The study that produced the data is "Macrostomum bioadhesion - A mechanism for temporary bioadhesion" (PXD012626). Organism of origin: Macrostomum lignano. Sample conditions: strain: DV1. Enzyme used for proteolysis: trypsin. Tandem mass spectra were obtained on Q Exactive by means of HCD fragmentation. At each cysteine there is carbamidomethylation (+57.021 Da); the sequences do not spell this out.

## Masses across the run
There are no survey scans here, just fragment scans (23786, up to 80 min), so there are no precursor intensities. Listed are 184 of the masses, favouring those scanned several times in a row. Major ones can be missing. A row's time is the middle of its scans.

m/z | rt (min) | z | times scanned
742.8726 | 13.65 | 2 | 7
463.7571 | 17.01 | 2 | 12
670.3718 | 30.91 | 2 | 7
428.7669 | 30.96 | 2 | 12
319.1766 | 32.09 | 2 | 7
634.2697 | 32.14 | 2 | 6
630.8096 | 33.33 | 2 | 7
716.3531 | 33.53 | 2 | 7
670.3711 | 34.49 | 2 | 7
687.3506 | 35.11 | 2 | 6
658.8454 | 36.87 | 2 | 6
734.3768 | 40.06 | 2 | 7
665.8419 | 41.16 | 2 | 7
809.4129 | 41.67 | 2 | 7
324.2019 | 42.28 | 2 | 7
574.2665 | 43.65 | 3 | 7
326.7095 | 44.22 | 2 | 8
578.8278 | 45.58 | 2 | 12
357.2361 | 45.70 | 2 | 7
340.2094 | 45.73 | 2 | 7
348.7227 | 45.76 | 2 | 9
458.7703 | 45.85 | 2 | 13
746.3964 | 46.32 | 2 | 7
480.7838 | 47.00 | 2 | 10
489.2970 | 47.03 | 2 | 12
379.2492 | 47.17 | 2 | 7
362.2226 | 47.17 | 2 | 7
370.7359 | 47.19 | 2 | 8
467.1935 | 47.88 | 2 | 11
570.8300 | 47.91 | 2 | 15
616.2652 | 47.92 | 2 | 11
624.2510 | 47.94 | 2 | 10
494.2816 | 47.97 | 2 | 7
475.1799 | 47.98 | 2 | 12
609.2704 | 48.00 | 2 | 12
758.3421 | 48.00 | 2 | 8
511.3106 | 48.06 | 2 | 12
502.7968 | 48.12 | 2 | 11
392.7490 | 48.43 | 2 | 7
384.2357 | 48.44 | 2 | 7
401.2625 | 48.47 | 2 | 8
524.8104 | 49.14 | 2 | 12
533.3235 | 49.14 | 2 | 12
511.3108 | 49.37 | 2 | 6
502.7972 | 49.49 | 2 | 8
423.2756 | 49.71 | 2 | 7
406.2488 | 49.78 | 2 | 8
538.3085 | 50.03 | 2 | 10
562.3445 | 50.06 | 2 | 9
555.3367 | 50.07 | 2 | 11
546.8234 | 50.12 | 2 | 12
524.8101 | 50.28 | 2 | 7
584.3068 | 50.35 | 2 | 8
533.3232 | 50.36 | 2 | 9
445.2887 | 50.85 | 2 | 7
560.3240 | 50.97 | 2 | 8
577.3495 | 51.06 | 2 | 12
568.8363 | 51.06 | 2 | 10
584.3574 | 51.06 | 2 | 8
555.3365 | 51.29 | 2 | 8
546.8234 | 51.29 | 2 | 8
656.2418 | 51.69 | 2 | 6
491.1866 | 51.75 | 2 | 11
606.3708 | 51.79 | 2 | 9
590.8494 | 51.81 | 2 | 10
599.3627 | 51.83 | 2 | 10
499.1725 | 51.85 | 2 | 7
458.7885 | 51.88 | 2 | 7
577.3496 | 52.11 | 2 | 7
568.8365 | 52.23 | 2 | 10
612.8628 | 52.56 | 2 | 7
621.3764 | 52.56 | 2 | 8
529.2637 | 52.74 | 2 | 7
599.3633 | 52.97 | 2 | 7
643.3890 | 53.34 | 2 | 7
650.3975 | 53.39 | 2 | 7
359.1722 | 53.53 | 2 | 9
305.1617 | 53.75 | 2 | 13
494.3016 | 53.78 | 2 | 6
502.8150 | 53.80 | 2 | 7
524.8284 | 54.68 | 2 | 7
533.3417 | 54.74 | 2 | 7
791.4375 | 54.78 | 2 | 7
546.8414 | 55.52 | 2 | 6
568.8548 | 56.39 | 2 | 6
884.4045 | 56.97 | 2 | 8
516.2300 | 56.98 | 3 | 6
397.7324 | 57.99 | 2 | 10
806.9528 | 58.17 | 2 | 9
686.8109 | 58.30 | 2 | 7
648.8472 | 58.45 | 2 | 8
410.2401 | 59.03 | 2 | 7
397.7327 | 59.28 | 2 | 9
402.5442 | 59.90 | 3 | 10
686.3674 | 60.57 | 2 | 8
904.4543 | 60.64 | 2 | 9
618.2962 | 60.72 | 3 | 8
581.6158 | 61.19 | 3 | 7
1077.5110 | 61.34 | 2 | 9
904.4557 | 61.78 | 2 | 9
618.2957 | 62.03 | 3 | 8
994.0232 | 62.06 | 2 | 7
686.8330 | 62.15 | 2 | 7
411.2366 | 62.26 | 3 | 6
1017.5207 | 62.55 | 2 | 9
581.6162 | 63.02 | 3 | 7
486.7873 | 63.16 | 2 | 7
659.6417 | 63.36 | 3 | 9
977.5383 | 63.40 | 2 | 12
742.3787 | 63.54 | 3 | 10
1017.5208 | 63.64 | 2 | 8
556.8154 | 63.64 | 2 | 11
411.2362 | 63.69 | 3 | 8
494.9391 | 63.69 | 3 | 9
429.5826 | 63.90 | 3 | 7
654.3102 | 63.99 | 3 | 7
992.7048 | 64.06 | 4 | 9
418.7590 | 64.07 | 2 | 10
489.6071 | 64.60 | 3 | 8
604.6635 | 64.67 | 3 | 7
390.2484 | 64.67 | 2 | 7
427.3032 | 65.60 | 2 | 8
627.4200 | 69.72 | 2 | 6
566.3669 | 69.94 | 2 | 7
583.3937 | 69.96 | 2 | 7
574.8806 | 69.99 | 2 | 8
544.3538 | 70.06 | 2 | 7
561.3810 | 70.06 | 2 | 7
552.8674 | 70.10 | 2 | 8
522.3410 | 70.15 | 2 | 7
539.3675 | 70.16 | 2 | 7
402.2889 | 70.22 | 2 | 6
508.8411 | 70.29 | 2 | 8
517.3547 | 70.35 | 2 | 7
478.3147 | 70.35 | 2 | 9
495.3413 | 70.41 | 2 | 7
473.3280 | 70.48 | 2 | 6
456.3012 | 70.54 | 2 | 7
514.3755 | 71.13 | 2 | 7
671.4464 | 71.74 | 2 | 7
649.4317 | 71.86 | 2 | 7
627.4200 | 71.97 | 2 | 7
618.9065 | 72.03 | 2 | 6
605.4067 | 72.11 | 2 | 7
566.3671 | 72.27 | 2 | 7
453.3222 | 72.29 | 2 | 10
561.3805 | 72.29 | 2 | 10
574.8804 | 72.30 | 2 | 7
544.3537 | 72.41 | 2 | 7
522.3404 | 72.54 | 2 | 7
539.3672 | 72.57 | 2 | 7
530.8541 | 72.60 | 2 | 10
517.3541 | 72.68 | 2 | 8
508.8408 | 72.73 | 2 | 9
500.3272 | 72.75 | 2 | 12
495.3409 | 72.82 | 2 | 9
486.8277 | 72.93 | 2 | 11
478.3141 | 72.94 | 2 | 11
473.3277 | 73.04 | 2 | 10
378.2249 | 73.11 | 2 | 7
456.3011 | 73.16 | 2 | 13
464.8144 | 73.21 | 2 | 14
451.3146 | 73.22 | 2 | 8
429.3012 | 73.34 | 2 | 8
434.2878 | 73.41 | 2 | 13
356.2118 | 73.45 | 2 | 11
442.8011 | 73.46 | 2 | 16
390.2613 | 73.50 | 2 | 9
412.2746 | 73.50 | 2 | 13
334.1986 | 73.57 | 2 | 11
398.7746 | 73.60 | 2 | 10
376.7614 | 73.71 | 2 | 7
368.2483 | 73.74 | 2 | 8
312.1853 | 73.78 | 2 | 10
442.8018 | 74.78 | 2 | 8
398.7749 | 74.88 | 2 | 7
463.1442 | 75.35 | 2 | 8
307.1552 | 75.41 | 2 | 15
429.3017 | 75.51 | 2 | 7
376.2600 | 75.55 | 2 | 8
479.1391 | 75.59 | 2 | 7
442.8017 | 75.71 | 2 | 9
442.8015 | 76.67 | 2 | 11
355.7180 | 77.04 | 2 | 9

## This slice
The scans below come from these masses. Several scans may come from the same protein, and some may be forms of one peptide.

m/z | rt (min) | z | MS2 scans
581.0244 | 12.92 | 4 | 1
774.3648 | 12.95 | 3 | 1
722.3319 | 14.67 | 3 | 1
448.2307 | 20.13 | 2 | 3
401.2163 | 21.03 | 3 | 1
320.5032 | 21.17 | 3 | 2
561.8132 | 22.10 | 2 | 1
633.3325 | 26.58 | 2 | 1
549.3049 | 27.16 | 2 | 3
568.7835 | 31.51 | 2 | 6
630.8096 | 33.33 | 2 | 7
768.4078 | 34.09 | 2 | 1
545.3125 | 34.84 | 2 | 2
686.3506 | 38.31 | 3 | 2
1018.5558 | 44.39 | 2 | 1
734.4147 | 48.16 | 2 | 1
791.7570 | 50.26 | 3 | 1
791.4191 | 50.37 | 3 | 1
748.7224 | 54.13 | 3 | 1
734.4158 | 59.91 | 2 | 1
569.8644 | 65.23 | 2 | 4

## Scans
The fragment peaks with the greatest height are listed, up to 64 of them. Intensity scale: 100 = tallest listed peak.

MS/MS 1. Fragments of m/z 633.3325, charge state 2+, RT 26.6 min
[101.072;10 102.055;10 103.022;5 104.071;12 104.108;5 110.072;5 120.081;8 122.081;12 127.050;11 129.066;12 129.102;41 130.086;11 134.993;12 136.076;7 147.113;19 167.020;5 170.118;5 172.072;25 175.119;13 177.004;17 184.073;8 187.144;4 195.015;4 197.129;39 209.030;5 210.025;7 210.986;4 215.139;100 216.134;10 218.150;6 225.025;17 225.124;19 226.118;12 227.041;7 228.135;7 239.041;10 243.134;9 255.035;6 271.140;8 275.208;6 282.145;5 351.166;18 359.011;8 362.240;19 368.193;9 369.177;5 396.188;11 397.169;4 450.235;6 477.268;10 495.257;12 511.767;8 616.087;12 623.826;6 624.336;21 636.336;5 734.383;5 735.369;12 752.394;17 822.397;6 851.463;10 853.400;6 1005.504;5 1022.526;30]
Putative peptide: EIGNVQFDSKK at M+1
Match confidence: 99%
Alternatives: n/a
From: Paramyosin (A0A1I8JI03)
Annotated peaks: {"101.072": "Imm-Q", "102.055": "a1", "120.081": "Imm-F", "129.102": "y1-H2O", "130.086": "y1-NH3", "147.113": "y1", "172.072": "internal-GN", "215.139": "a2", "216.134": "internal-SK", "225.124": "b2-H2O", "228.135": "internal-VQ", "243.134": "b2", "271.140": "internal-GNV", "275.208": "y2", "282.145": "b3-H2O", "362.240": "y3", "396.188": "b4-H2O", "397.169": "b4-NH3", "477.268": "y4", "495.257": "b5-H2O", "511.767": "y9^2+", "623.826": "prec-H2O^2+", "624.336": "y5", "734.383": "y6-H2O", "735.369": "y6-NH3", "752.394": "y6", "851.463": "y7", "1005.504": "y9-NH3", "1022.526": "y9"}

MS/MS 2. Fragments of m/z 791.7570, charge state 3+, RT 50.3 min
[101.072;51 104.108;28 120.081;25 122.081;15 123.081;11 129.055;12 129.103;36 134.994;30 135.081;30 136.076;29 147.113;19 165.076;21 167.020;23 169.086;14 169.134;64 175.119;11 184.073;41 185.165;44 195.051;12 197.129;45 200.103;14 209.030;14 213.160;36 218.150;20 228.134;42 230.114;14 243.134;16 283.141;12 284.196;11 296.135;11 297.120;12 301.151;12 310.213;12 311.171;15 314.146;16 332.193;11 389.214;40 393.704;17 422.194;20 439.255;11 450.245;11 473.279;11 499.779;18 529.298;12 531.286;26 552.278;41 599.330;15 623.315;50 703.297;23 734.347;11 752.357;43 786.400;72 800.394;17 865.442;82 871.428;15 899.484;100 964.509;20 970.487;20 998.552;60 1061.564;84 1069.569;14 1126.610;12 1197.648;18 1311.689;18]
Putative peptide: KGTLEEQIVQANPVLEAYGNAK at M+1
Match confidence: 99%
Alternatives: n/a
From: Paramyosin (A0A1I8JI03)
Annotated peaks: {"101.072": "Imm-Q", "129.103": "y1-H2O", "136.076": "Imm-Y", "147.113": "y1", "169.134": "internal-PV-CO", "185.165": "internal-IV-CO", "197.129": "internal-PV", "200.103": "internal-QA", "213.160": "internal-IV", "218.150": "y2", "228.134": "internal-VQ", "243.134": "internal-LE", "283.141": "internal-ANP", "310.213": "internal-PVL", "311.171": "internal-NPV", "314.146": "internal-QAN", "332.193": "y3", "389.214": "y4", "393.704": "b7^2+", "439.255": "internal-PVLE", "450.245": "b8^2+", "499.779": "b9^2+", "529.298": "b5", "531.286": "y10^2+", "552.278": "y5", "599.330": "b11^2+", "623.315": "y6", "734.347": "y7-H2O", "752.357": "y7", "786.400": "b7", "865.442": "y8", "899.484": "b8", "964.509": "y9", "998.552": "b9", "1061.564": "y10", "1126.610": "b10", "1197.648": "b11", "1311.689": "b12"}

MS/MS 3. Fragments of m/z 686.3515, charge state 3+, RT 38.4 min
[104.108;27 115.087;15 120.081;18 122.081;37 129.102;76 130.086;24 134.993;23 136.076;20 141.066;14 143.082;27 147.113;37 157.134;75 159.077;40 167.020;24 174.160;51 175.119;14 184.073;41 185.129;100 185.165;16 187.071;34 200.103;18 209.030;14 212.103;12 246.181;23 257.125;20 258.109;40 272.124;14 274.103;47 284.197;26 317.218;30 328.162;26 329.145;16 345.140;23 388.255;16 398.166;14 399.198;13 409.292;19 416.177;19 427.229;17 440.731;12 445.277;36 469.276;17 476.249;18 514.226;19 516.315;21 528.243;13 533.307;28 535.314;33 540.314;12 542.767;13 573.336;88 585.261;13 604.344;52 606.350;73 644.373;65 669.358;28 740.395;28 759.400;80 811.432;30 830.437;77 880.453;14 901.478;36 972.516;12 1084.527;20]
Putative peptide: ALVGGAAEAASADAAADAGAGAAVK at M+1
Match confidence: 99%
Alternatives: n/a
From: Large ribosomal subunit protein bL12 C-terminal domain-containing protein (BOX15_Mlig022342g5, A0A267FXZ2)
Annotated peaks: {"115.087": "internal-AA-CO", "129.102": "y1-H2O", "130.086": "y1-NH3", "141.066": "internal-AS-H2O", "143.082": "internal-AA", "147.113": "y1", "157.134": "a2", "159.077": "internal-AS", "185.129": "b2", "187.071": "internal-AD", "200.103": "internal-GAA", "246.181": "y2", "257.125": "internal-GGAA", "258.109": "internal-ADA", "272.124": "internal-AAE", "274.103": "internal-SAD", "284.197": "b3", "317.218": "y3", "329.145": "internal-GAAE", "345.140": "internal-ASAD", "388.255": "y4", "445.277": "y5", "469.276": "b6", "516.315": "y6", "540.314": "b7", "573.336": "y7", "644.373": "y8", "669.358": "b8", "740.395": "b9", "759.400": "y9", "811.432": "b10", "830.437": "y10", "880.453": "b11-H2O", "901.478": "y11", "972.516": "y12", "1084.527": "b13"}

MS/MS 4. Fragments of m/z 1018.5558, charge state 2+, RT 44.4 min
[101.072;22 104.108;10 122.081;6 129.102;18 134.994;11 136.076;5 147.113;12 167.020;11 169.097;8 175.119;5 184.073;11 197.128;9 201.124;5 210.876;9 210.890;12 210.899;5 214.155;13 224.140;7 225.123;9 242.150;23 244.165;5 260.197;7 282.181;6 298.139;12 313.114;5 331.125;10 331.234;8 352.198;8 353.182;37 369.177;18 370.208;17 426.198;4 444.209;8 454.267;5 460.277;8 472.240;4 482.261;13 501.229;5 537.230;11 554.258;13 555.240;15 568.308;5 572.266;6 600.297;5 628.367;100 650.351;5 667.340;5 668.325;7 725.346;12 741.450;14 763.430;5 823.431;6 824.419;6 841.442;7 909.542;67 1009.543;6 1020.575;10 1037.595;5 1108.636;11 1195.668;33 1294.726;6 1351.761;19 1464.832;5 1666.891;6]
Putative peptide: QLQSDLGVSAQPALPAEALK
Match confidence: 99%
Alternatives: n/a
From: Large ribosomal subunit protein bL12 C-terminal domain-containing protein (BOX15_Mlig022342g5, A0A267FXZ2)
Annotated peaks: {"101.072": "a1", "129.102": "y1-H2O", "147.113": "y1", "169.097": "internal-PA", "214.155": "a2", "224.140": "b2-H2O", "225.123": "b2-NH3", "242.150": "b2", "260.197": "y2", "282.181": "internal-PAL", "298.139": "internal-PAE", "313.114": "internal-QSD-H2O", "331.125": "internal-QSD", "331.234": "y3", "352.198": "b3-H2O", "353.182": "b3-NH3", "369.177": "internal-PAEA", "370.208": "b3", "444.209": "internal-LQSD", "460.277": "y4", "482.261": "internal-PAEAL", "554.258": "b5-H2O", "555.240": "b5-NH3", "572.266": "b5", "628.367": "y6", "667.340": "b6-H2O", "668.325": "b6-NH3", "725.346": "b7-NH3", "741.450": "y7", "823.431": "b8-H2O", "824.419": "b8-NH3", "841.442": "b8", "909.542": "y9", "1009.543": "prec-H2O^2+", "1020.575": "y10-NH3", "1037.595": "y10", "1108.636": "y11", "1195.668": "y12", "1294.726": "y13", "1351.761": "y14", "1464.832": "y15", "1666.891": "y17"}

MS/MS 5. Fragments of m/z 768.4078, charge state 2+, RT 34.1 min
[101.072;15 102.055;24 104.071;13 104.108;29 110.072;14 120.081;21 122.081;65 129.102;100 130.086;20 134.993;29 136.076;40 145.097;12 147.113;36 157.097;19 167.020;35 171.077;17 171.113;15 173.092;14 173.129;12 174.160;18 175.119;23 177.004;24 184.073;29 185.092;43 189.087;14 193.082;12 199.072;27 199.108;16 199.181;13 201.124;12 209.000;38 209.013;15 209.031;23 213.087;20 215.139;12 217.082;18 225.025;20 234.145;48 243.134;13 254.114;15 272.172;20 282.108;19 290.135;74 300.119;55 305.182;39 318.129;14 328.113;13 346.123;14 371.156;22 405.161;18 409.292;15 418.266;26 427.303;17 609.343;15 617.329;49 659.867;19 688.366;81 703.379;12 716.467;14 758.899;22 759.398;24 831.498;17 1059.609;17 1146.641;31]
Putative peptide: unassigned

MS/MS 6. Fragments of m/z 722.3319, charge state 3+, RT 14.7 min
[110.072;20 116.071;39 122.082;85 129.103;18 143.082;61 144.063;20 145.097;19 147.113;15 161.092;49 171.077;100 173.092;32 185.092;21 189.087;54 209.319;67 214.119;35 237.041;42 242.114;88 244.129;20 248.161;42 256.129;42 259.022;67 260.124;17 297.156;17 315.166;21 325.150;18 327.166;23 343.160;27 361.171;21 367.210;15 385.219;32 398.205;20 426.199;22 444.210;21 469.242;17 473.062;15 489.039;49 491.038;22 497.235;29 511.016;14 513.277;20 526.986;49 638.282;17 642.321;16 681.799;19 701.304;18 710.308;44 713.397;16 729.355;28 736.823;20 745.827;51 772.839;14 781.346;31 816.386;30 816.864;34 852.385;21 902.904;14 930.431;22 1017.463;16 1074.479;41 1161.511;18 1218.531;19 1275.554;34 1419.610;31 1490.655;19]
Putative peptide: STATTAAAAGSGGSGSNSSEQHTK
Match confidence: 99%
Alternatives: n/a
From: Uncharacterized protein (BOX15_Mlig027938g1, A0A267E809)
Annotated peaks: {"110.072": "Imm-H", "116.071": "y2-NH3^2+", "129.103": "y1-H2O", "143.082": "internal-AA", "145.097": "internal-TA-CO", "147.113": "y1", "161.092": "a2", "171.077": "b2-H2O", "173.092": "internal-TA", "189.087": "b2", "214.119": "internal-AAA", "242.114": "b3-H2O", "244.129": "internal-TAA", "248.161": "y2", "260.124": "b3", "315.166": "internal-TAAA", "343.160": "b4-H2O", "361.171": "b4", "367.210": "y3-H2O", "385.219": "y3", "444.210": "b5-H2O", "513.277": "y4", "638.282": "y13^2+", "642.321": "y5", "681.799": "y14^2+", "701.304": "y15-H2O^2+", "710.308": "y15^2+", "729.355": "y6", "736.823": "y16-H2O^2+", "745.827": "y16^2+", "772.839": "y17-NH3^2+", "781.346": "y17^2+", "816.386": "y7", "816.864": "y18^2+", "852.385": "y19^2+", "902.904": "y20^2+", "930.431": "y8", "1017.463": "y9", "1074.479": "y10", "1161.511": "y11", "1218.531": "y12", "1275.554": "y13", "1419.610": "y15", "1490.655": "y16"}

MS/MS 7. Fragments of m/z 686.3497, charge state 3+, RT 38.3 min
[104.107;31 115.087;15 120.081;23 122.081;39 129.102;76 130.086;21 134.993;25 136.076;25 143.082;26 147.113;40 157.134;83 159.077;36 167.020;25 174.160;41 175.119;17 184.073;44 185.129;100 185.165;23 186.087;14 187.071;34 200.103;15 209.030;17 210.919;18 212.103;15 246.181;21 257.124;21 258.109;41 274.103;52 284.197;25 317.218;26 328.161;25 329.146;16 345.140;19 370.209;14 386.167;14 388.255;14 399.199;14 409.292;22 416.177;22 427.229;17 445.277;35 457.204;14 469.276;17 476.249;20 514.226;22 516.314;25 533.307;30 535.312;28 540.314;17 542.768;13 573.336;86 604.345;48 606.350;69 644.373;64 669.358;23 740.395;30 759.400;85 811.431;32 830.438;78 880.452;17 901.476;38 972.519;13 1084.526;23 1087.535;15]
Putative peptide: ALVGGAAEAASADAAADAGAGAAVK at M+1
Match confidence: 99%
Alternatives: n/a
From: Large ribosomal subunit protein bL12 C-terminal domain-containing protein (BOX15_Mlig022342g5, A0A267FXZ2)
Annotated peaks: {"115.087": "internal-AA-CO", "129.102": "y1-H2O", "130.086": "y1-NH3", "143.082": "internal-AA", "147.113": "y1", "157.134": "a2", "159.077": "internal-AS", "185.129": "b2", "186.087": "internal-GGA", "187.071": "internal-AD", "200.103": "internal-GAA", "246.181": "y2", "257.124": "internal-GGAA", "258.109": "internal-ADA", "274.103": "internal-SAD", "284.197": "b3", "317.218": "y3", "329.146": "internal-GAAE", "345.140": "internal-ASAD", "388.255": "y4", "445.277": "y5", "469.276": "b6", "516.314": "y6", "540.314": "b7", "573.336": "y7", "644.373": "y8", "669.358": "b8", "740.395": "b9", "759.400": "y9", "811.431": "b10", "830.438": "y10", "880.452": "b11-H2O", "901.476": "y11", "972.519": "y12", "1084.526": "b13", "1087.535": "y13"}

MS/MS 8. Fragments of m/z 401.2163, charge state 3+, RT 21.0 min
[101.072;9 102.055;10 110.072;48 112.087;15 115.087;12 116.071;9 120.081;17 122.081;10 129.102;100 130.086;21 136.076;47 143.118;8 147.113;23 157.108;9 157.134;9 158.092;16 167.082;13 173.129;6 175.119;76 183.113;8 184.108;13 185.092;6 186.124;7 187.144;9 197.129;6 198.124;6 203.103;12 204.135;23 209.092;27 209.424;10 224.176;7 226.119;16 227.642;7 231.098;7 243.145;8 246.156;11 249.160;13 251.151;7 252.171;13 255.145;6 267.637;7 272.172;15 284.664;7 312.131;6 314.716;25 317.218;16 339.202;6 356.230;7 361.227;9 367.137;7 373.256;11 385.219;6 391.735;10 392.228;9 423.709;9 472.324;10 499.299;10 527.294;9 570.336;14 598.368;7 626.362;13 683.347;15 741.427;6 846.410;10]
Putative peptide: NKLYDNHLGK
Match confidence: 99%
Alternatives: n/a
From: Paramyosin (A0A1I8JI03)
Annotated peaks: {"110.072": "Imm-H", "129.102": "y1-H2O", "130.086": "y1-NH3", "136.076": "Imm-Y", "147.113": "y1", "186.124": "y2-H2O", "204.135": "y2", "226.119": "b2-NH3", "227.642": "y4^2+", "243.145": "b2", "284.664": "y5^2+", "317.218": "y3", "339.202": "b3-NH3", "356.230": "b3", "367.137": "internal-DNH", "423.709": "y7^2+", "683.347": "y6", "846.410": "y7"}

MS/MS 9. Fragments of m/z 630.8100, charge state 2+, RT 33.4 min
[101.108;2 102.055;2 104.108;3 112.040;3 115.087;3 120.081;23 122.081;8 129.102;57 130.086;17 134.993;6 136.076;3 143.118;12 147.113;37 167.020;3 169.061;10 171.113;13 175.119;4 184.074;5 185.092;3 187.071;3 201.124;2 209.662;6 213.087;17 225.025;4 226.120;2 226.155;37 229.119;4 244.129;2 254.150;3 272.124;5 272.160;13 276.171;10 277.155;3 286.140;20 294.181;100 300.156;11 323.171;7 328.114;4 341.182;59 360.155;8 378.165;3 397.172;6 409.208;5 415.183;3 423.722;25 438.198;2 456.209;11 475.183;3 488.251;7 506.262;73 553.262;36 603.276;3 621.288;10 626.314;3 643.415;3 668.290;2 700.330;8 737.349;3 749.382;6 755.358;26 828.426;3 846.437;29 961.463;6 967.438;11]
Putative peptide: [+42.0106]-SGLDPKDPDFK
Match confidence: 99%
Alternatives: n/a
From: Paramyosin (A0A1I8JI03)
Annotated peaks: {"101.108": "Imm-K", "102.055": "a1", "120.081": "Imm-F", "129.102": "y1-H2O", "130.086": "y1-NH3", "143.118": "internal-GL-CO", "147.113": "y1", "169.061": "b2-H2O", "171.113": "internal-GL", "185.092": "internal-DP-CO", "187.071": "b2", "201.124": "internal-LD-CO", "213.087": "internal-DP", "226.155": "internal-PK", "229.119": "internal-LD", "244.129": "internal-KD", "272.160": "a3", "276.171": "y2-H2O", "277.155": "y2-NH3", "286.140": "internal-GLD", "294.181": "y2", "300.156": "b3", "328.114": "internal-DPD", "341.182": "internal-DPK", "360.155": "internal-PDF", "397.172": "b4-H2O", "409.208": "y3", "415.183": "b4", "423.722": "y7^2+", "456.209": "internal-DPKD", "475.183": "internal-DPDF", "488.251": "y4-H2O", "506.262": "y4", "553.262": "internal-PKDPD", "603.276": "y5-H2O", "621.288": "y5", "700.330": "internal-PKDPDF", "737.349": "b7-H2O", "749.382": "y6", "755.358": "b7", "828.426": "y7-H2O", "846.437": "y7", "961.463": "y8", "967.438": "b9"}

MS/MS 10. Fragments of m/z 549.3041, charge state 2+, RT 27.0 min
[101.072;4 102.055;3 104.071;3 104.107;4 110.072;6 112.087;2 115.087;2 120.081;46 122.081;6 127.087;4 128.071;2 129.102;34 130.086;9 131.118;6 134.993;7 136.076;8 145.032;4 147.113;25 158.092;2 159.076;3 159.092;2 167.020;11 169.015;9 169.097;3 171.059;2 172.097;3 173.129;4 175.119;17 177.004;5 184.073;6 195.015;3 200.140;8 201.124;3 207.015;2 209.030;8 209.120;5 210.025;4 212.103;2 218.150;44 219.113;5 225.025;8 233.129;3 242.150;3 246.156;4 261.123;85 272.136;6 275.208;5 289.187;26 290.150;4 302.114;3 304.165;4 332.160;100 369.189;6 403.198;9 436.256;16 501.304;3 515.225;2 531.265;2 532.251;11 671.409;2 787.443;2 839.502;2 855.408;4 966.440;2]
Putative peptide: no confident match

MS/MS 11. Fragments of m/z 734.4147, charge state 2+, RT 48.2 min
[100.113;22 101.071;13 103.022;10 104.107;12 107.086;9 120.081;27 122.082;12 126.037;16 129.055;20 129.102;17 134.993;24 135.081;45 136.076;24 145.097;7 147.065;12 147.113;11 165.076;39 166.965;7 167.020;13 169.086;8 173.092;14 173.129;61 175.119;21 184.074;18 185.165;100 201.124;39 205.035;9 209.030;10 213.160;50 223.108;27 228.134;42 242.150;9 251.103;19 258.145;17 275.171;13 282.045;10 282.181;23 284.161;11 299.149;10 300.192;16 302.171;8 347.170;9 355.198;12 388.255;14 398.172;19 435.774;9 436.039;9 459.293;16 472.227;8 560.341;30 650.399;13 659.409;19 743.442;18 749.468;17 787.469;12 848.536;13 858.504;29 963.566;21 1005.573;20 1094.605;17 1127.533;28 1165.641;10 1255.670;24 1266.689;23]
Putative peptide: VISYFAQVTALQK
Match confidence: 99%
Alternatives: n/a
From: Paramyosin (A0A1I8JI03)
Annotated peaks: {"101.071": "Imm-Q", "120.081": "Imm-F", "129.102": "y1-H2O", "136.076": "Imm-Y", "147.113": "y1", "185.165": "a2", "213.160": "b2", "258.145": "y2-NH3", "275.171": "y2", "282.181": "b3-H2O", "300.192": "b3", "347.170": "internal-FAQ", "388.255": "y3", "398.172": "internal-SYF", "459.293": "y4", "560.341": "y5", "659.409": "y6", "787.469": "y7", "858.504": "y8", "1005.573": "y9", "1255.670": "y11"}
Likely interfering peptide: TVTAMDVVYALKR/2 at m/z 733.91, with y1 175.119, b2 201.124, b3 302.171, y5 650.399, y6 749.468, y7 848.536, y8 963.566, y9 1094.605, y10 1165.641, y11 1266.689

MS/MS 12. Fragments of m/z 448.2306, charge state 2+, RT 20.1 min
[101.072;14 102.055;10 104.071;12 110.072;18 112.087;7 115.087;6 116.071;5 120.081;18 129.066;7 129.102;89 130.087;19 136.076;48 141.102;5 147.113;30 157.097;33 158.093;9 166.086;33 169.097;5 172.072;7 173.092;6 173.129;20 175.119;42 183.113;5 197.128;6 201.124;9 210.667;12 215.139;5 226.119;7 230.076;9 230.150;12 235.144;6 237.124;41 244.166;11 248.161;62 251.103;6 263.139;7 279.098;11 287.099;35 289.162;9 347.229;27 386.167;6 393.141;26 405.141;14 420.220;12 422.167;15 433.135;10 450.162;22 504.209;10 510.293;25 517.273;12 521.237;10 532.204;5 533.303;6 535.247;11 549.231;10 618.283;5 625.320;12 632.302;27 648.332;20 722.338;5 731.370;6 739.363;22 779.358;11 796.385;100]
Putative peptide: VGNDYVTK
Match confidence: 99%
Alternatives: n/a
From: Paramyosin (A0A1I8JI03)
Annotated peaks: {"129.102": "a2", "130.087": "y1-NH3", "136.076": "Imm-Y", "147.113": "y1", "157.097": "b2", "172.072": "internal-GN", "173.129": "internal-VT-CO", "183.113": "internal-VT-H2O", "201.124": "internal-VT", "230.076": "internal-ND", "230.150": "y2-H2O", "235.144": "internal-YV-CO", "248.161": "y2", "251.103": "internal-DY-CO", "263.139": "internal-YV", "279.098": "internal-DY", "287.099": "internal-GND", "347.229": "y3", "386.167": "b4", "393.141": "internal-NDY", "450.162": "internal-GNDY", "510.293": "y4", "521.237": "a5", "532.204": "b5-NH3", "549.231": "b5", "625.320": "y5", "722.338": "y6-NH3", "739.363": "y6", "779.358": "y7-NH3", "796.385": "y7"}

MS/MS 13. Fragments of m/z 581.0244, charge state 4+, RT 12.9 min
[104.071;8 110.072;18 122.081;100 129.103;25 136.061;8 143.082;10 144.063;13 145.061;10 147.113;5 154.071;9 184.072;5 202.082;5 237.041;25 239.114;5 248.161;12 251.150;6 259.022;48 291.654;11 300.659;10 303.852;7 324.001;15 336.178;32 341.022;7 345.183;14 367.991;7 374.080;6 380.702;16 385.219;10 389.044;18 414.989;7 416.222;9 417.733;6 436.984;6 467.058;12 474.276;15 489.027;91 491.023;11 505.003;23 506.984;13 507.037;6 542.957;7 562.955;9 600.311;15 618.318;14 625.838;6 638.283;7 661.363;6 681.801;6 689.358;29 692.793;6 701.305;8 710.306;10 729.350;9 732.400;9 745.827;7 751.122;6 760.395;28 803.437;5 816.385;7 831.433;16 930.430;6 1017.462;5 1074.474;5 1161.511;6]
Against scan 6, the neutral mass is about 156.09 Da heavier. Recurring here: that scan's y8, y9, y10, y11, y13^2+, y14^2+, y15^2+ and y16^2+. Shifted by that mass: scan 6's b2 to 345.183 (b3 here), b3 to 416.222 (b4 here).
Putative peptide: RSTATTAAAAGSGGSGSNSSEQHTK
Match confidence: 99%
Alternatives: n/a
From: Uncharacterized protein (BOX15_Mlig027938g1, A0A267E809)
Annotated peaks: {"110.072": "Imm-H", "129.103": "y1-H2O", "147.113": "y1", "184.072": "internal-GSG-H2O", "202.082": "internal-GSG", "248.161": "y2", "300.659": "b6-H2O^2+", "336.178": "b7-H2O^2+", "345.183": "b3", "380.702": "b8^2+", "385.219": "y3", "416.222": "b4", "600.311": "b6-H2O", "618.318": "b6", "638.283": "y13^2+", "661.363": "a7", "681.801": "y14^2+", "689.358": "b7", "701.305": "y15-H2O^2+", "710.306": "y15^2+", "729.350": "y6", "732.400": "a8", "745.827": "y16^2+", "760.395": "b8", "803.437": "a9", "816.385": "y7", "831.433": "b9", "930.430": "y8", "1017.462": "y9", "1074.474": "y10", "1161.511": "y11"}

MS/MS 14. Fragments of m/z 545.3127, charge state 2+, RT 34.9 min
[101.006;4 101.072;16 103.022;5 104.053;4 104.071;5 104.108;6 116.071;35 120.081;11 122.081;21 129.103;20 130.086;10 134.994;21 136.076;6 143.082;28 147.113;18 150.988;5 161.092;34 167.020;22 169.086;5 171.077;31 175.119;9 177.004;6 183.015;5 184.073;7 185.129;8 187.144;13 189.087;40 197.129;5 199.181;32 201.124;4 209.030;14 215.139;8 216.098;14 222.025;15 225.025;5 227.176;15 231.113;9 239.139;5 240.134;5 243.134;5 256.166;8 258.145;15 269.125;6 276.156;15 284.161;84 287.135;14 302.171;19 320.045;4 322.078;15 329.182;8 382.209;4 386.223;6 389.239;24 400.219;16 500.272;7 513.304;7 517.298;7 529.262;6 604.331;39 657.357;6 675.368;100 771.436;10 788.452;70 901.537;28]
Putative peptide: STLLASQLEK
Match confidence: 70%
Alternatives: TSILASQLEK, probability 20%
Annotated peaks, taking the likeliest candidate: {"101.072": "Imm-Q", "129.103": "y1-H2O", "130.086": "y1-NH3", "147.113": "y1", "161.092": "a2", "171.077": "b2-H2O", "185.129": "internal-LA", "187.144": "internal-TL-CO", "189.087": "b2", "197.129": "internal-TL-H2O", "199.181": "internal-LL-CO", "215.139": "internal-TL", "216.098": "internal-SQ", "227.176": "internal-LL", "243.134": "internal-LE", "258.145": "y2-H2O", "269.125": "internal-ASQ-H2O", "276.156": "y2", "284.161": "b3-H2O", "287.135": "internal-ASQ", "302.171": "b3", "329.182": "y6-H2O^2+", "389.239": "y3", "400.219": "internal-LASQ", "500.272": "y4-NH3", "517.298": "y4", "604.331": "y5", "657.357": "y6-H2O", "675.368": "y6", "788.452": "y7", "901.537": "y8"}

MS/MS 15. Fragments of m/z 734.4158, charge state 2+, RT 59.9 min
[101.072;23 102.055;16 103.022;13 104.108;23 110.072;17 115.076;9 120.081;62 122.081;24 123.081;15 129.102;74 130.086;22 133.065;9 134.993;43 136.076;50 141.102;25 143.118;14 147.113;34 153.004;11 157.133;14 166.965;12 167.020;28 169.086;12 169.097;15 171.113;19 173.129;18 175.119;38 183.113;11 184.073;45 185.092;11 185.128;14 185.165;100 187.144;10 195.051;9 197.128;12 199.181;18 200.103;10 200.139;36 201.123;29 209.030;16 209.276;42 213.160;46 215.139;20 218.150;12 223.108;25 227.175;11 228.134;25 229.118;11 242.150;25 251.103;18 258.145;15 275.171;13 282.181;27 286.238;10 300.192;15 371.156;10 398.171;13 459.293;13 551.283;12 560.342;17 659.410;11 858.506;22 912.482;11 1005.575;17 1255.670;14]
Same precursor as scan 11, but 12 min later. The peaks in common include that scan's y1, y2, y4, y5, y6, y8, y9 and y11.
Putative peptide: VISYFAQVTALQK
Match confidence: 99%
Alternatives: n/a
From: Paramyosin (A0A1I8JI03)
Annotated peaks: {"101.072": "Imm-Q", "120.081": "Imm-F", "129.102": "y1-H2O", "130.086": "y1-NH3", "136.076": "Imm-Y", "147.113": "y1", "185.165": "a2", "213.160": "b2", "258.145": "y2-NH3", "275.171": "y2", "282.181": "b3-H2O", "300.192": "b3", "398.171": "internal-SYF", "459.293": "y4", "560.342": "y5", "659.410": "y6", "858.506": "y8", "1005.575": "y9", "1255.670": "y11"}

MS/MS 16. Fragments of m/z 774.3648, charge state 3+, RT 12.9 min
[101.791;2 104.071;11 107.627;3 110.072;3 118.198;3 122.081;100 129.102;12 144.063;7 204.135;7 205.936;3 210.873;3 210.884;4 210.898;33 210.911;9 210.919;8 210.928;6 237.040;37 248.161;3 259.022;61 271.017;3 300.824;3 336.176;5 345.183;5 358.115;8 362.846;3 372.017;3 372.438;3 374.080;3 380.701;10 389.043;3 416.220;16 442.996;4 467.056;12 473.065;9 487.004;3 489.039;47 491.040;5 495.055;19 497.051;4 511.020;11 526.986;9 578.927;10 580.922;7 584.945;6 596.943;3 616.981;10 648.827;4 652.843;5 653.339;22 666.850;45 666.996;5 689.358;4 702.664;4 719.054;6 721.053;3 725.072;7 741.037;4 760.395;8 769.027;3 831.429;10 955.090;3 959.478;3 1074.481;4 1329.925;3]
The same neutral mass as scan 13, at another charge and at about the same time. Shared peaks include that scan's b3, b4, b7, b8, b8^2+, b9, y2 and y10.
Putative peptide: RSTATTAAAAGSGGSGSNSSEQHTK
Match confidence: 90%
Alternatives: n/a
From: Uncharacterized protein (BOX15_Mlig027938g1, A0A267E809)
Annotated peaks: {"110.072": "Imm-H", "129.102": "y1-H2O", "248.161": "y2", "336.176": "b7-H2O^2+", "345.183": "b3", "380.701": "b8^2+", "416.220": "b4", "689.358": "b7", "760.395": "b8", "831.429": "b9", "959.478": "b11", "1074.481": "y10"}

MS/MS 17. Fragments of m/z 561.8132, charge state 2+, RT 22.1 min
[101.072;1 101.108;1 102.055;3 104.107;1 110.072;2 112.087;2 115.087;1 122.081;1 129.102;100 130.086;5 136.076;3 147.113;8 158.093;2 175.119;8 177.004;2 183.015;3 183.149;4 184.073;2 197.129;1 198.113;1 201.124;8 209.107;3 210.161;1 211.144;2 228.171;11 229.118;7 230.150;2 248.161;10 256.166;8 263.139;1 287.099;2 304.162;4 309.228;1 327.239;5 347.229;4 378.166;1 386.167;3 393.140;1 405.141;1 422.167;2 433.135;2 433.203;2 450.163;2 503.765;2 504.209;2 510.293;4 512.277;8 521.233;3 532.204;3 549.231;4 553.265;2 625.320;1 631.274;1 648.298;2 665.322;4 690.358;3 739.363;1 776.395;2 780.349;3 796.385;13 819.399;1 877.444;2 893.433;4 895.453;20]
Relative to scan 12, the neutral mass is about 227.17 Da heavier. Shared peaks include that scan's y1, y2, y3, y4, y5, y6 and y7. Moved by the same mass: scan 12's b5 to 776.395 (b7 here).
Putative peptide: VKVGNDYVTK
Match confidence: 99%
Alternatives: n/a
From: Paramyosin (A0A1I8JI03)
Annotated peaks: {"101.108": "Imm-K", "129.102": "y1-H2O", "130.086": "y1-NH3", "136.076": "Imm-Y", "147.113": "y1", "210.161": "b2-H2O", "211.144": "b2-NH3", "228.171": "b2", "230.150": "y2-H2O", "248.161": "y2", "287.099": "internal-GND", "304.162": "y5-H2O^2+", "309.228": "b3-H2O", "327.239": "b3", "347.229": "y3", "378.166": "internal-DYV", "386.167": "internal-VGND", "393.140": "internal-NDY", "450.163": "internal-GNDY", "503.765": "y9-NH3^2+", "510.293": "y4", "512.277": "y9^2+", "625.320": "y5", "739.363": "y6", "776.395": "b7", "796.385": "y7", "877.444": "y8-H2O", "895.453": "y8"}

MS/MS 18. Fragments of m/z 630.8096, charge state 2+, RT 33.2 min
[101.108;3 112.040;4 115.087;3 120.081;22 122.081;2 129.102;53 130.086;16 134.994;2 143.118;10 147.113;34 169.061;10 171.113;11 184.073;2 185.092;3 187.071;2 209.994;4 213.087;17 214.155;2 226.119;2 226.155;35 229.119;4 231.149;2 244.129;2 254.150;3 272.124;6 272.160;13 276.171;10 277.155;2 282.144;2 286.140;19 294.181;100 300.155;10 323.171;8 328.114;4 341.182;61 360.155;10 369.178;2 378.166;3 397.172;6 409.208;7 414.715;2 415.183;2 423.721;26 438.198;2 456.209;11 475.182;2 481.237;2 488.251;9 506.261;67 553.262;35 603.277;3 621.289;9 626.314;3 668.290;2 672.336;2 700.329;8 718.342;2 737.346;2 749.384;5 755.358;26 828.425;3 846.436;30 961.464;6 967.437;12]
Same precursor as scan 9 and at about the same time. Recurring here: scan 9's y2, y3, y4, y5, y6, y7, y7^2+ and y8.
Putative peptide: [+42.0106]-SGLDPKDPDFK
Match confidence: 99%
Alternatives: n/a
From: Paramyosin (A0A1I8JI03)
Annotated peaks: {"101.108": "Imm-K", "120.081": "Imm-F", "129.102": "y1-H2O", "130.086": "y1-NH3", "143.118": "internal-GL-CO", "147.113": "y1", "169.061": "b2-H2O", "171.113": "internal-GL", "185.092": "internal-DP-CO", "187.071": "b2", "213.087": "internal-DP", "226.155": "internal-PK", "229.119": "internal-LD", "244.129": "internal-KD", "272.160": "a3", "276.171": "y2-H2O", "277.155": "y2-NH3", "282.144": "b3-H2O", "286.140": "internal-GLD", "294.181": "y2", "300.155": "b3", "328.114": "internal-DPD", "341.182": "internal-DPK", "360.155": "internal-PDF", "369.178": "b7-H2O^2+", "397.172": "b4-H2O", "409.208": "y3", "414.715": "y7-H2O^2+", "415.183": "b4", "423.721": "y7^2+", "456.209": "internal-DPKD", "475.182": "internal-DPDF", "481.237": "y8^2+", "488.251": "y4-H2O", "506.261": "y4", "553.262": "internal-PKDPD", "603.277": "y5-H2O", "621.289": "y5", "700.329": "internal-PKDPDF", "737.346": "b7-H2O", "749.384": "y6", "755.358": "b7", "828.425": "y7-H2O", "846.436": "y7", "961.464": "y8", "967.437": "b9"}

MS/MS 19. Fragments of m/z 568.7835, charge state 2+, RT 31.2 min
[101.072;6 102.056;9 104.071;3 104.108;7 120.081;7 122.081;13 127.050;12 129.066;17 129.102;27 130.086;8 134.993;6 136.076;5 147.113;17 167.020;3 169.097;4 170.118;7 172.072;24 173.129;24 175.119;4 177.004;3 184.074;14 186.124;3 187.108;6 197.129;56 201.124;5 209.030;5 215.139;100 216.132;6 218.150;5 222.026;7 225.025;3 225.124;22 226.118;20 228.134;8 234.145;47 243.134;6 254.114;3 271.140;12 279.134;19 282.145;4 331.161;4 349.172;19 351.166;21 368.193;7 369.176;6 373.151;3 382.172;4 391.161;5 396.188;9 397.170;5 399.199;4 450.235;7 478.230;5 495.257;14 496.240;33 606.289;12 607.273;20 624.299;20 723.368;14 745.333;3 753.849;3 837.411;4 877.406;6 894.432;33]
Putative peptide: EIGNVQFDSK
Match confidence: 99%
Alternatives: n/a
From: Paramyosin (A0A1I8JI03)
Annotated peaks: {"101.072": "Imm-Q", "102.056": "a1", "120.081": "Imm-F", "129.102": "y1-H2O", "130.086": "y1-NH3", "147.113": "y1", "172.072": "internal-GN", "215.139": "a2", "216.132": "y2-H2O", "225.124": "b2-H2O", "228.134": "internal-VQ", "234.145": "y2", "243.134": "b2", "271.140": "internal-GNV", "282.145": "b3-H2O", "331.161": "y3-H2O", "349.172": "y3", "391.161": "internal-QFD", "396.188": "b4-H2O", "397.170": "b4-NH3", "399.199": "internal-GNVQ", "478.230": "y4-H2O", "495.257": "b5-H2O", "496.240": "y4", "606.289": "y5-H2O", "607.273": "y5-NH3", "624.299": "y5", "723.368": "y6", "837.411": "y7", "877.406": "y8-NH3", "894.432": "y8"}

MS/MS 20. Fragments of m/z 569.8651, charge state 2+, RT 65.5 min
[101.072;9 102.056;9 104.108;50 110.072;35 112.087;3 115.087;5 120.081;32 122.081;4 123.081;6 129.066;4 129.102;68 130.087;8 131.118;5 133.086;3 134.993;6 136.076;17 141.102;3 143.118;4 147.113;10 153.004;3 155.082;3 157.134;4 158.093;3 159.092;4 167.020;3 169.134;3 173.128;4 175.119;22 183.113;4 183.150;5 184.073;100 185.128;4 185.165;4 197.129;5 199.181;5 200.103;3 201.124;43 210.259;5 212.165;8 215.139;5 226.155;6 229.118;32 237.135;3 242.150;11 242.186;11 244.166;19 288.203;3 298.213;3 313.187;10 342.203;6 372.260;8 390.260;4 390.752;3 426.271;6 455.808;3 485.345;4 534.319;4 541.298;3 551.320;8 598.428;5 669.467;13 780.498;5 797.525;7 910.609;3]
Putative peptide: DLLQAILKPK
Match confidence: 99%
Alternatives: n/a
From: Paramyosin (A0A1I8JI03)
Annotated peaks: {"101.072": "Imm-Q", "129.102": "y1-H2O", "130.087": "y1-NH3", "147.113": "y1", "201.124": "a2", "226.155": "y2-H2O", "229.118": "b2", "244.166": "y2", "298.213": "internal-AIL", "313.187": "internal-LQA", "342.203": "b3", "372.260": "y3", "390.752": "y7-NH3^2+", "426.271": "internal-LLQA", "455.808": "y8^2+", "485.345": "y4", "541.298": "b5", "598.428": "y5", "669.467": "y6", "780.498": "y7-NH3", "797.525": "y7", "910.609": "y8"}

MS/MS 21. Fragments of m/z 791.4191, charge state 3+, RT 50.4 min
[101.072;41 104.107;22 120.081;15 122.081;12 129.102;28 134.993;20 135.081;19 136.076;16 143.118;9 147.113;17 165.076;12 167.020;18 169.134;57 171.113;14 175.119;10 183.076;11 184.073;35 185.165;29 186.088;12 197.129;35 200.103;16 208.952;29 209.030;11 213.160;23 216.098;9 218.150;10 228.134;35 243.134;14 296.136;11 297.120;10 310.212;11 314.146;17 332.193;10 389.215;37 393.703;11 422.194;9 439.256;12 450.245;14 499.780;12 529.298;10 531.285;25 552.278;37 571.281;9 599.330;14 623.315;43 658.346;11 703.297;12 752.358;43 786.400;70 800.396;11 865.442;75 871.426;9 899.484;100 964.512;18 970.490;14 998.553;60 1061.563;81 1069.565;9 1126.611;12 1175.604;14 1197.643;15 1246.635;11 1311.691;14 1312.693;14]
Putative peptide: KGTLEEQIVQANPVLEAYGNAK
Match confidence: 99%
Alternatives: n/a
From: Paramyosin (A0A1I8JI03)
Annotated peaks: {"101.072": "Imm-Q", "129.102": "y1-H2O", "136.076": "Imm-Y", "147.113": "y1", "169.134": "internal-PV-CO", "185.165": "internal-IV-CO", "186.088": "internal-AN", "197.129": "internal-PV", "200.103": "internal-QA", "213.160": "internal-IV", "218.150": "y2", "228.134": "internal-VQ", "243.134": "internal-LE", "310.212": "internal-PVL", "314.146": "internal-QAN", "332.193": "y3", "389.215": "y4", "393.703": "b7^2+", "439.256": "internal-PVLE", "450.245": "b8^2+", "499.780": "b9^2+", "529.298": "b5", "531.285": "y10^2+", "552.278": "y5", "599.330": "b11^2+", "623.315": "y6", "658.346": "b6", "752.358": "y7", "786.400": "b7", "865.442": "y8", "899.484": "b8", "964.512": "y9", "998.553": "b9", "1061.563": "y10", "1126.611": "b10", "1175.604": "y11", "1197.643": "b11", "1246.635": "y12", "1311.691": "b12", "1312.693": "b12 isotope"}

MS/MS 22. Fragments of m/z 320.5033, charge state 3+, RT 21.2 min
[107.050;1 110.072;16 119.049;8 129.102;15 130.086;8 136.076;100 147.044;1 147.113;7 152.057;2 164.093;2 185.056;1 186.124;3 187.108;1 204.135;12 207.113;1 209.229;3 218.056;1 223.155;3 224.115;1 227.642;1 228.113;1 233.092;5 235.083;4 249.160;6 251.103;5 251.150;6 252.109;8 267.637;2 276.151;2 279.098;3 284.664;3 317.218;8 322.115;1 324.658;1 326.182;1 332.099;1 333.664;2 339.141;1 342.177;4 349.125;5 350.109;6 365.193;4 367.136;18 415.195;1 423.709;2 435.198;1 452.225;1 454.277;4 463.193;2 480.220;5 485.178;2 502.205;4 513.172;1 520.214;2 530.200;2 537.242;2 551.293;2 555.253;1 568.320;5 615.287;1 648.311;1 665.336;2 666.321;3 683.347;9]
Compared with scan 8, this peptide measures about 242.14 Da lighter. Shared peaks include that scan's y1, y2, y3, y4^2+, y5^2+, y6 and y7^2+.
Putative peptide: LYDNHLGK
Match confidence: 99%
Alternatives: n/a
From: Paramyosin (A0A1I8JI03)
Annotated peaks: {"110.072": "Imm-H", "129.102": "y1-H2O", "130.086": "y1-NH3", "136.076": "Imm-Y", "147.113": "y1", "186.124": "y2-H2O", "187.108": "y2-NH3", "204.135": "y2", "223.155": "internal-HL-CO", "224.115": "internal-NH-CO", "227.642": "y4^2+", "249.160": "a2", "251.103": "internal-YD-CO", "251.150": "internal-HL", "252.109": "internal-NH", "276.151": "y5-NH3^2+", "279.098": "internal-YD", "284.664": "y5^2+", "317.218": "y3", "333.664": "y6-NH3^2+", "342.177": "y6^2+", "365.193": "internal-NHL", "367.136": "internal-DNH", "415.195": "y7-NH3^2+", "423.709": "y7^2+", "454.277": "y4", "480.220": "internal-DNHL", "530.200": "internal-YDNH", "551.293": "y5-NH3", "568.320": "y5", "665.336": "y6-H2O", "666.321": "y6-NH3", "683.347": "y6"}

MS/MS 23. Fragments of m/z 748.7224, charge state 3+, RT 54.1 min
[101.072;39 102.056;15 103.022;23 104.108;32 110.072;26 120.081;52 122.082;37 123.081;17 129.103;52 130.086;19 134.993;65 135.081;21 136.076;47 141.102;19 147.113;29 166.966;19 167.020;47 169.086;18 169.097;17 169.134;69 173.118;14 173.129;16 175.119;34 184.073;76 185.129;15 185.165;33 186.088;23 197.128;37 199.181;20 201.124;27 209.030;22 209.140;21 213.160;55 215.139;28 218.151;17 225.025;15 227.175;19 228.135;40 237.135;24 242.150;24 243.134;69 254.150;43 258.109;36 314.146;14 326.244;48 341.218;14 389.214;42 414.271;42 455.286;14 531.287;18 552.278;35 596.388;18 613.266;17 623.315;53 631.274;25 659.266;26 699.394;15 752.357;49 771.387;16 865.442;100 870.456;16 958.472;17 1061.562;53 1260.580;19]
Compared with scan 21, the neutral mass is about 128.09 Da lighter. Shared peaks include that scan's y2, y4, y5, y6, y7, y8, y10 and y10^2+. Moved by the same mass: scan 21's b8 to 771.387 (b7 here), b9 to 870.456 (b8 here).
Putative peptide: GTLEEQIVQANPVLEAYGNAK
Match confidence: 99%
Alternatives: n/a
From: Paramyosin (A0A1I8JI03)
Annotated peaks: {"101.072": "Imm-Q", "102.056": "Imm-E", "129.103": "y1-H2O", "130.086": "y1-NH3", "136.076": "Imm-Y", "147.113": "y1", "201.124": "y2-NH3", "218.151": "y2", "254.150": "b3-H2O", "314.146": "internal-QAN", "341.218": "internal-QIV", "389.214": "y4", "531.287": "y10^2+", "552.278": "y5", "623.315": "y6", "752.357": "y7", "771.387": "b7", "865.442": "y8", "870.456": "b8", "1061.562": "y10"}

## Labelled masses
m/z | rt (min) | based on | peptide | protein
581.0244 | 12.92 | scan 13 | RSTATTAAAAGSGGSGSNSSEQHTK | Uncharacterized protein (A0A267E809)
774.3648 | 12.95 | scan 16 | RSTATTAAAAGSGGSGSNSSEQHTK | Uncharacterized protein (A0A267E809)
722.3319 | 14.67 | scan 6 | STATTAAAAGSGGSGSNSSEQHTK | Uncharacterized protein (A0A267E809)
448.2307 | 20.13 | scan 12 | VGNDYVTK | Paramyosin (A0A1I8JI03)
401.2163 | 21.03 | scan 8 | NKLYDNHLGK | Paramyosin (A0A1I8JI03)
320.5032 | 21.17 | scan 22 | LYDNHLGK | Paramyosin (A0A1I8JI03)
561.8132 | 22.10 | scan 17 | VKVGNDYVTK | Paramyosin (A0A1I8JI03)
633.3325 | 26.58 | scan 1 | EIGNVQFDSKK at M+1 | Paramyosin (A0A1I8JI03)
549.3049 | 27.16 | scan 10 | unlabelled | -
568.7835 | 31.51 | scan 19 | EIGNVQFDSK | Paramyosin (A0A1I8JI03)
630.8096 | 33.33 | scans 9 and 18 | [+42.0106]-SGLDPKDPDFK | Paramyosin (A0A1I8JI03)
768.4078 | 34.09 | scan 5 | unlabelled | -
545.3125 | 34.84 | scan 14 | STLLASQLEK (uncertain) | -
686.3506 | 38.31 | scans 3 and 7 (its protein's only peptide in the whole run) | ALVGGAAEAASADAAADAGAGAAVK at M+1 | Large ribosomal subunit protein bL12 C-terminal domain-containing protein (A0A267FXZ2) (rests on one peptide)
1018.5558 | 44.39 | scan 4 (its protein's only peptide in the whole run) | QLQSDLGVSAQPALPAEALK | Large ribosomal subunit protein bL12 C-terminal domain-containing protein (A0A267FXZ2) (rests on one peptide)
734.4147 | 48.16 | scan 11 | VISYFAQVTALQK | Paramyosin (A0A1I8JI03)
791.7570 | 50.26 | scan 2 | KGTLEEQIVQANPVLEAYGNAK at M+1 | Paramyosin (A0A1I8JI03)
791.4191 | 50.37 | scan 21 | KGTLEEQIVQANPVLEAYGNAK | Paramyosin (A0A1I8JI03)
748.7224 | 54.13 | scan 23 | GTLEEQIVQANPVLEAYGNAK | Paramyosin (A0A1I8JI03)
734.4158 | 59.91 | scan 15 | VISYFAQVTALQK | Paramyosin (A0A1I8JI03)
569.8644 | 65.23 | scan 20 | DLLQAILKPK | Paramyosin (A0A1I8JI03)

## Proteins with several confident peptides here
- Scans 1, 2, 8, 9, 11, 12, 15, 17, 18, 19, 20, 21, 22 and 23: 11 peptides of Paramyosin (A0A1I8JI03). These scans cover residues 31-41, 53-63, 219-231, 243-264, 424-443 and 580-589 of its 1988 residues.
- Scans 3, 4 and 7: 2 peptides of Large ribosomal subunit protein bL12 C-terminal domain-containing protein (BOX15_Mlig022342g5, A0A267FXZ2). These scans cover residues 95-139 of its 210 residues.
- Scans 6, 13 and 16: 2 peptides of Uncharacterized protein (BOX15_Mlig027938g1, A0A267E809). These scans cover residues 281-305 of its 330 residues.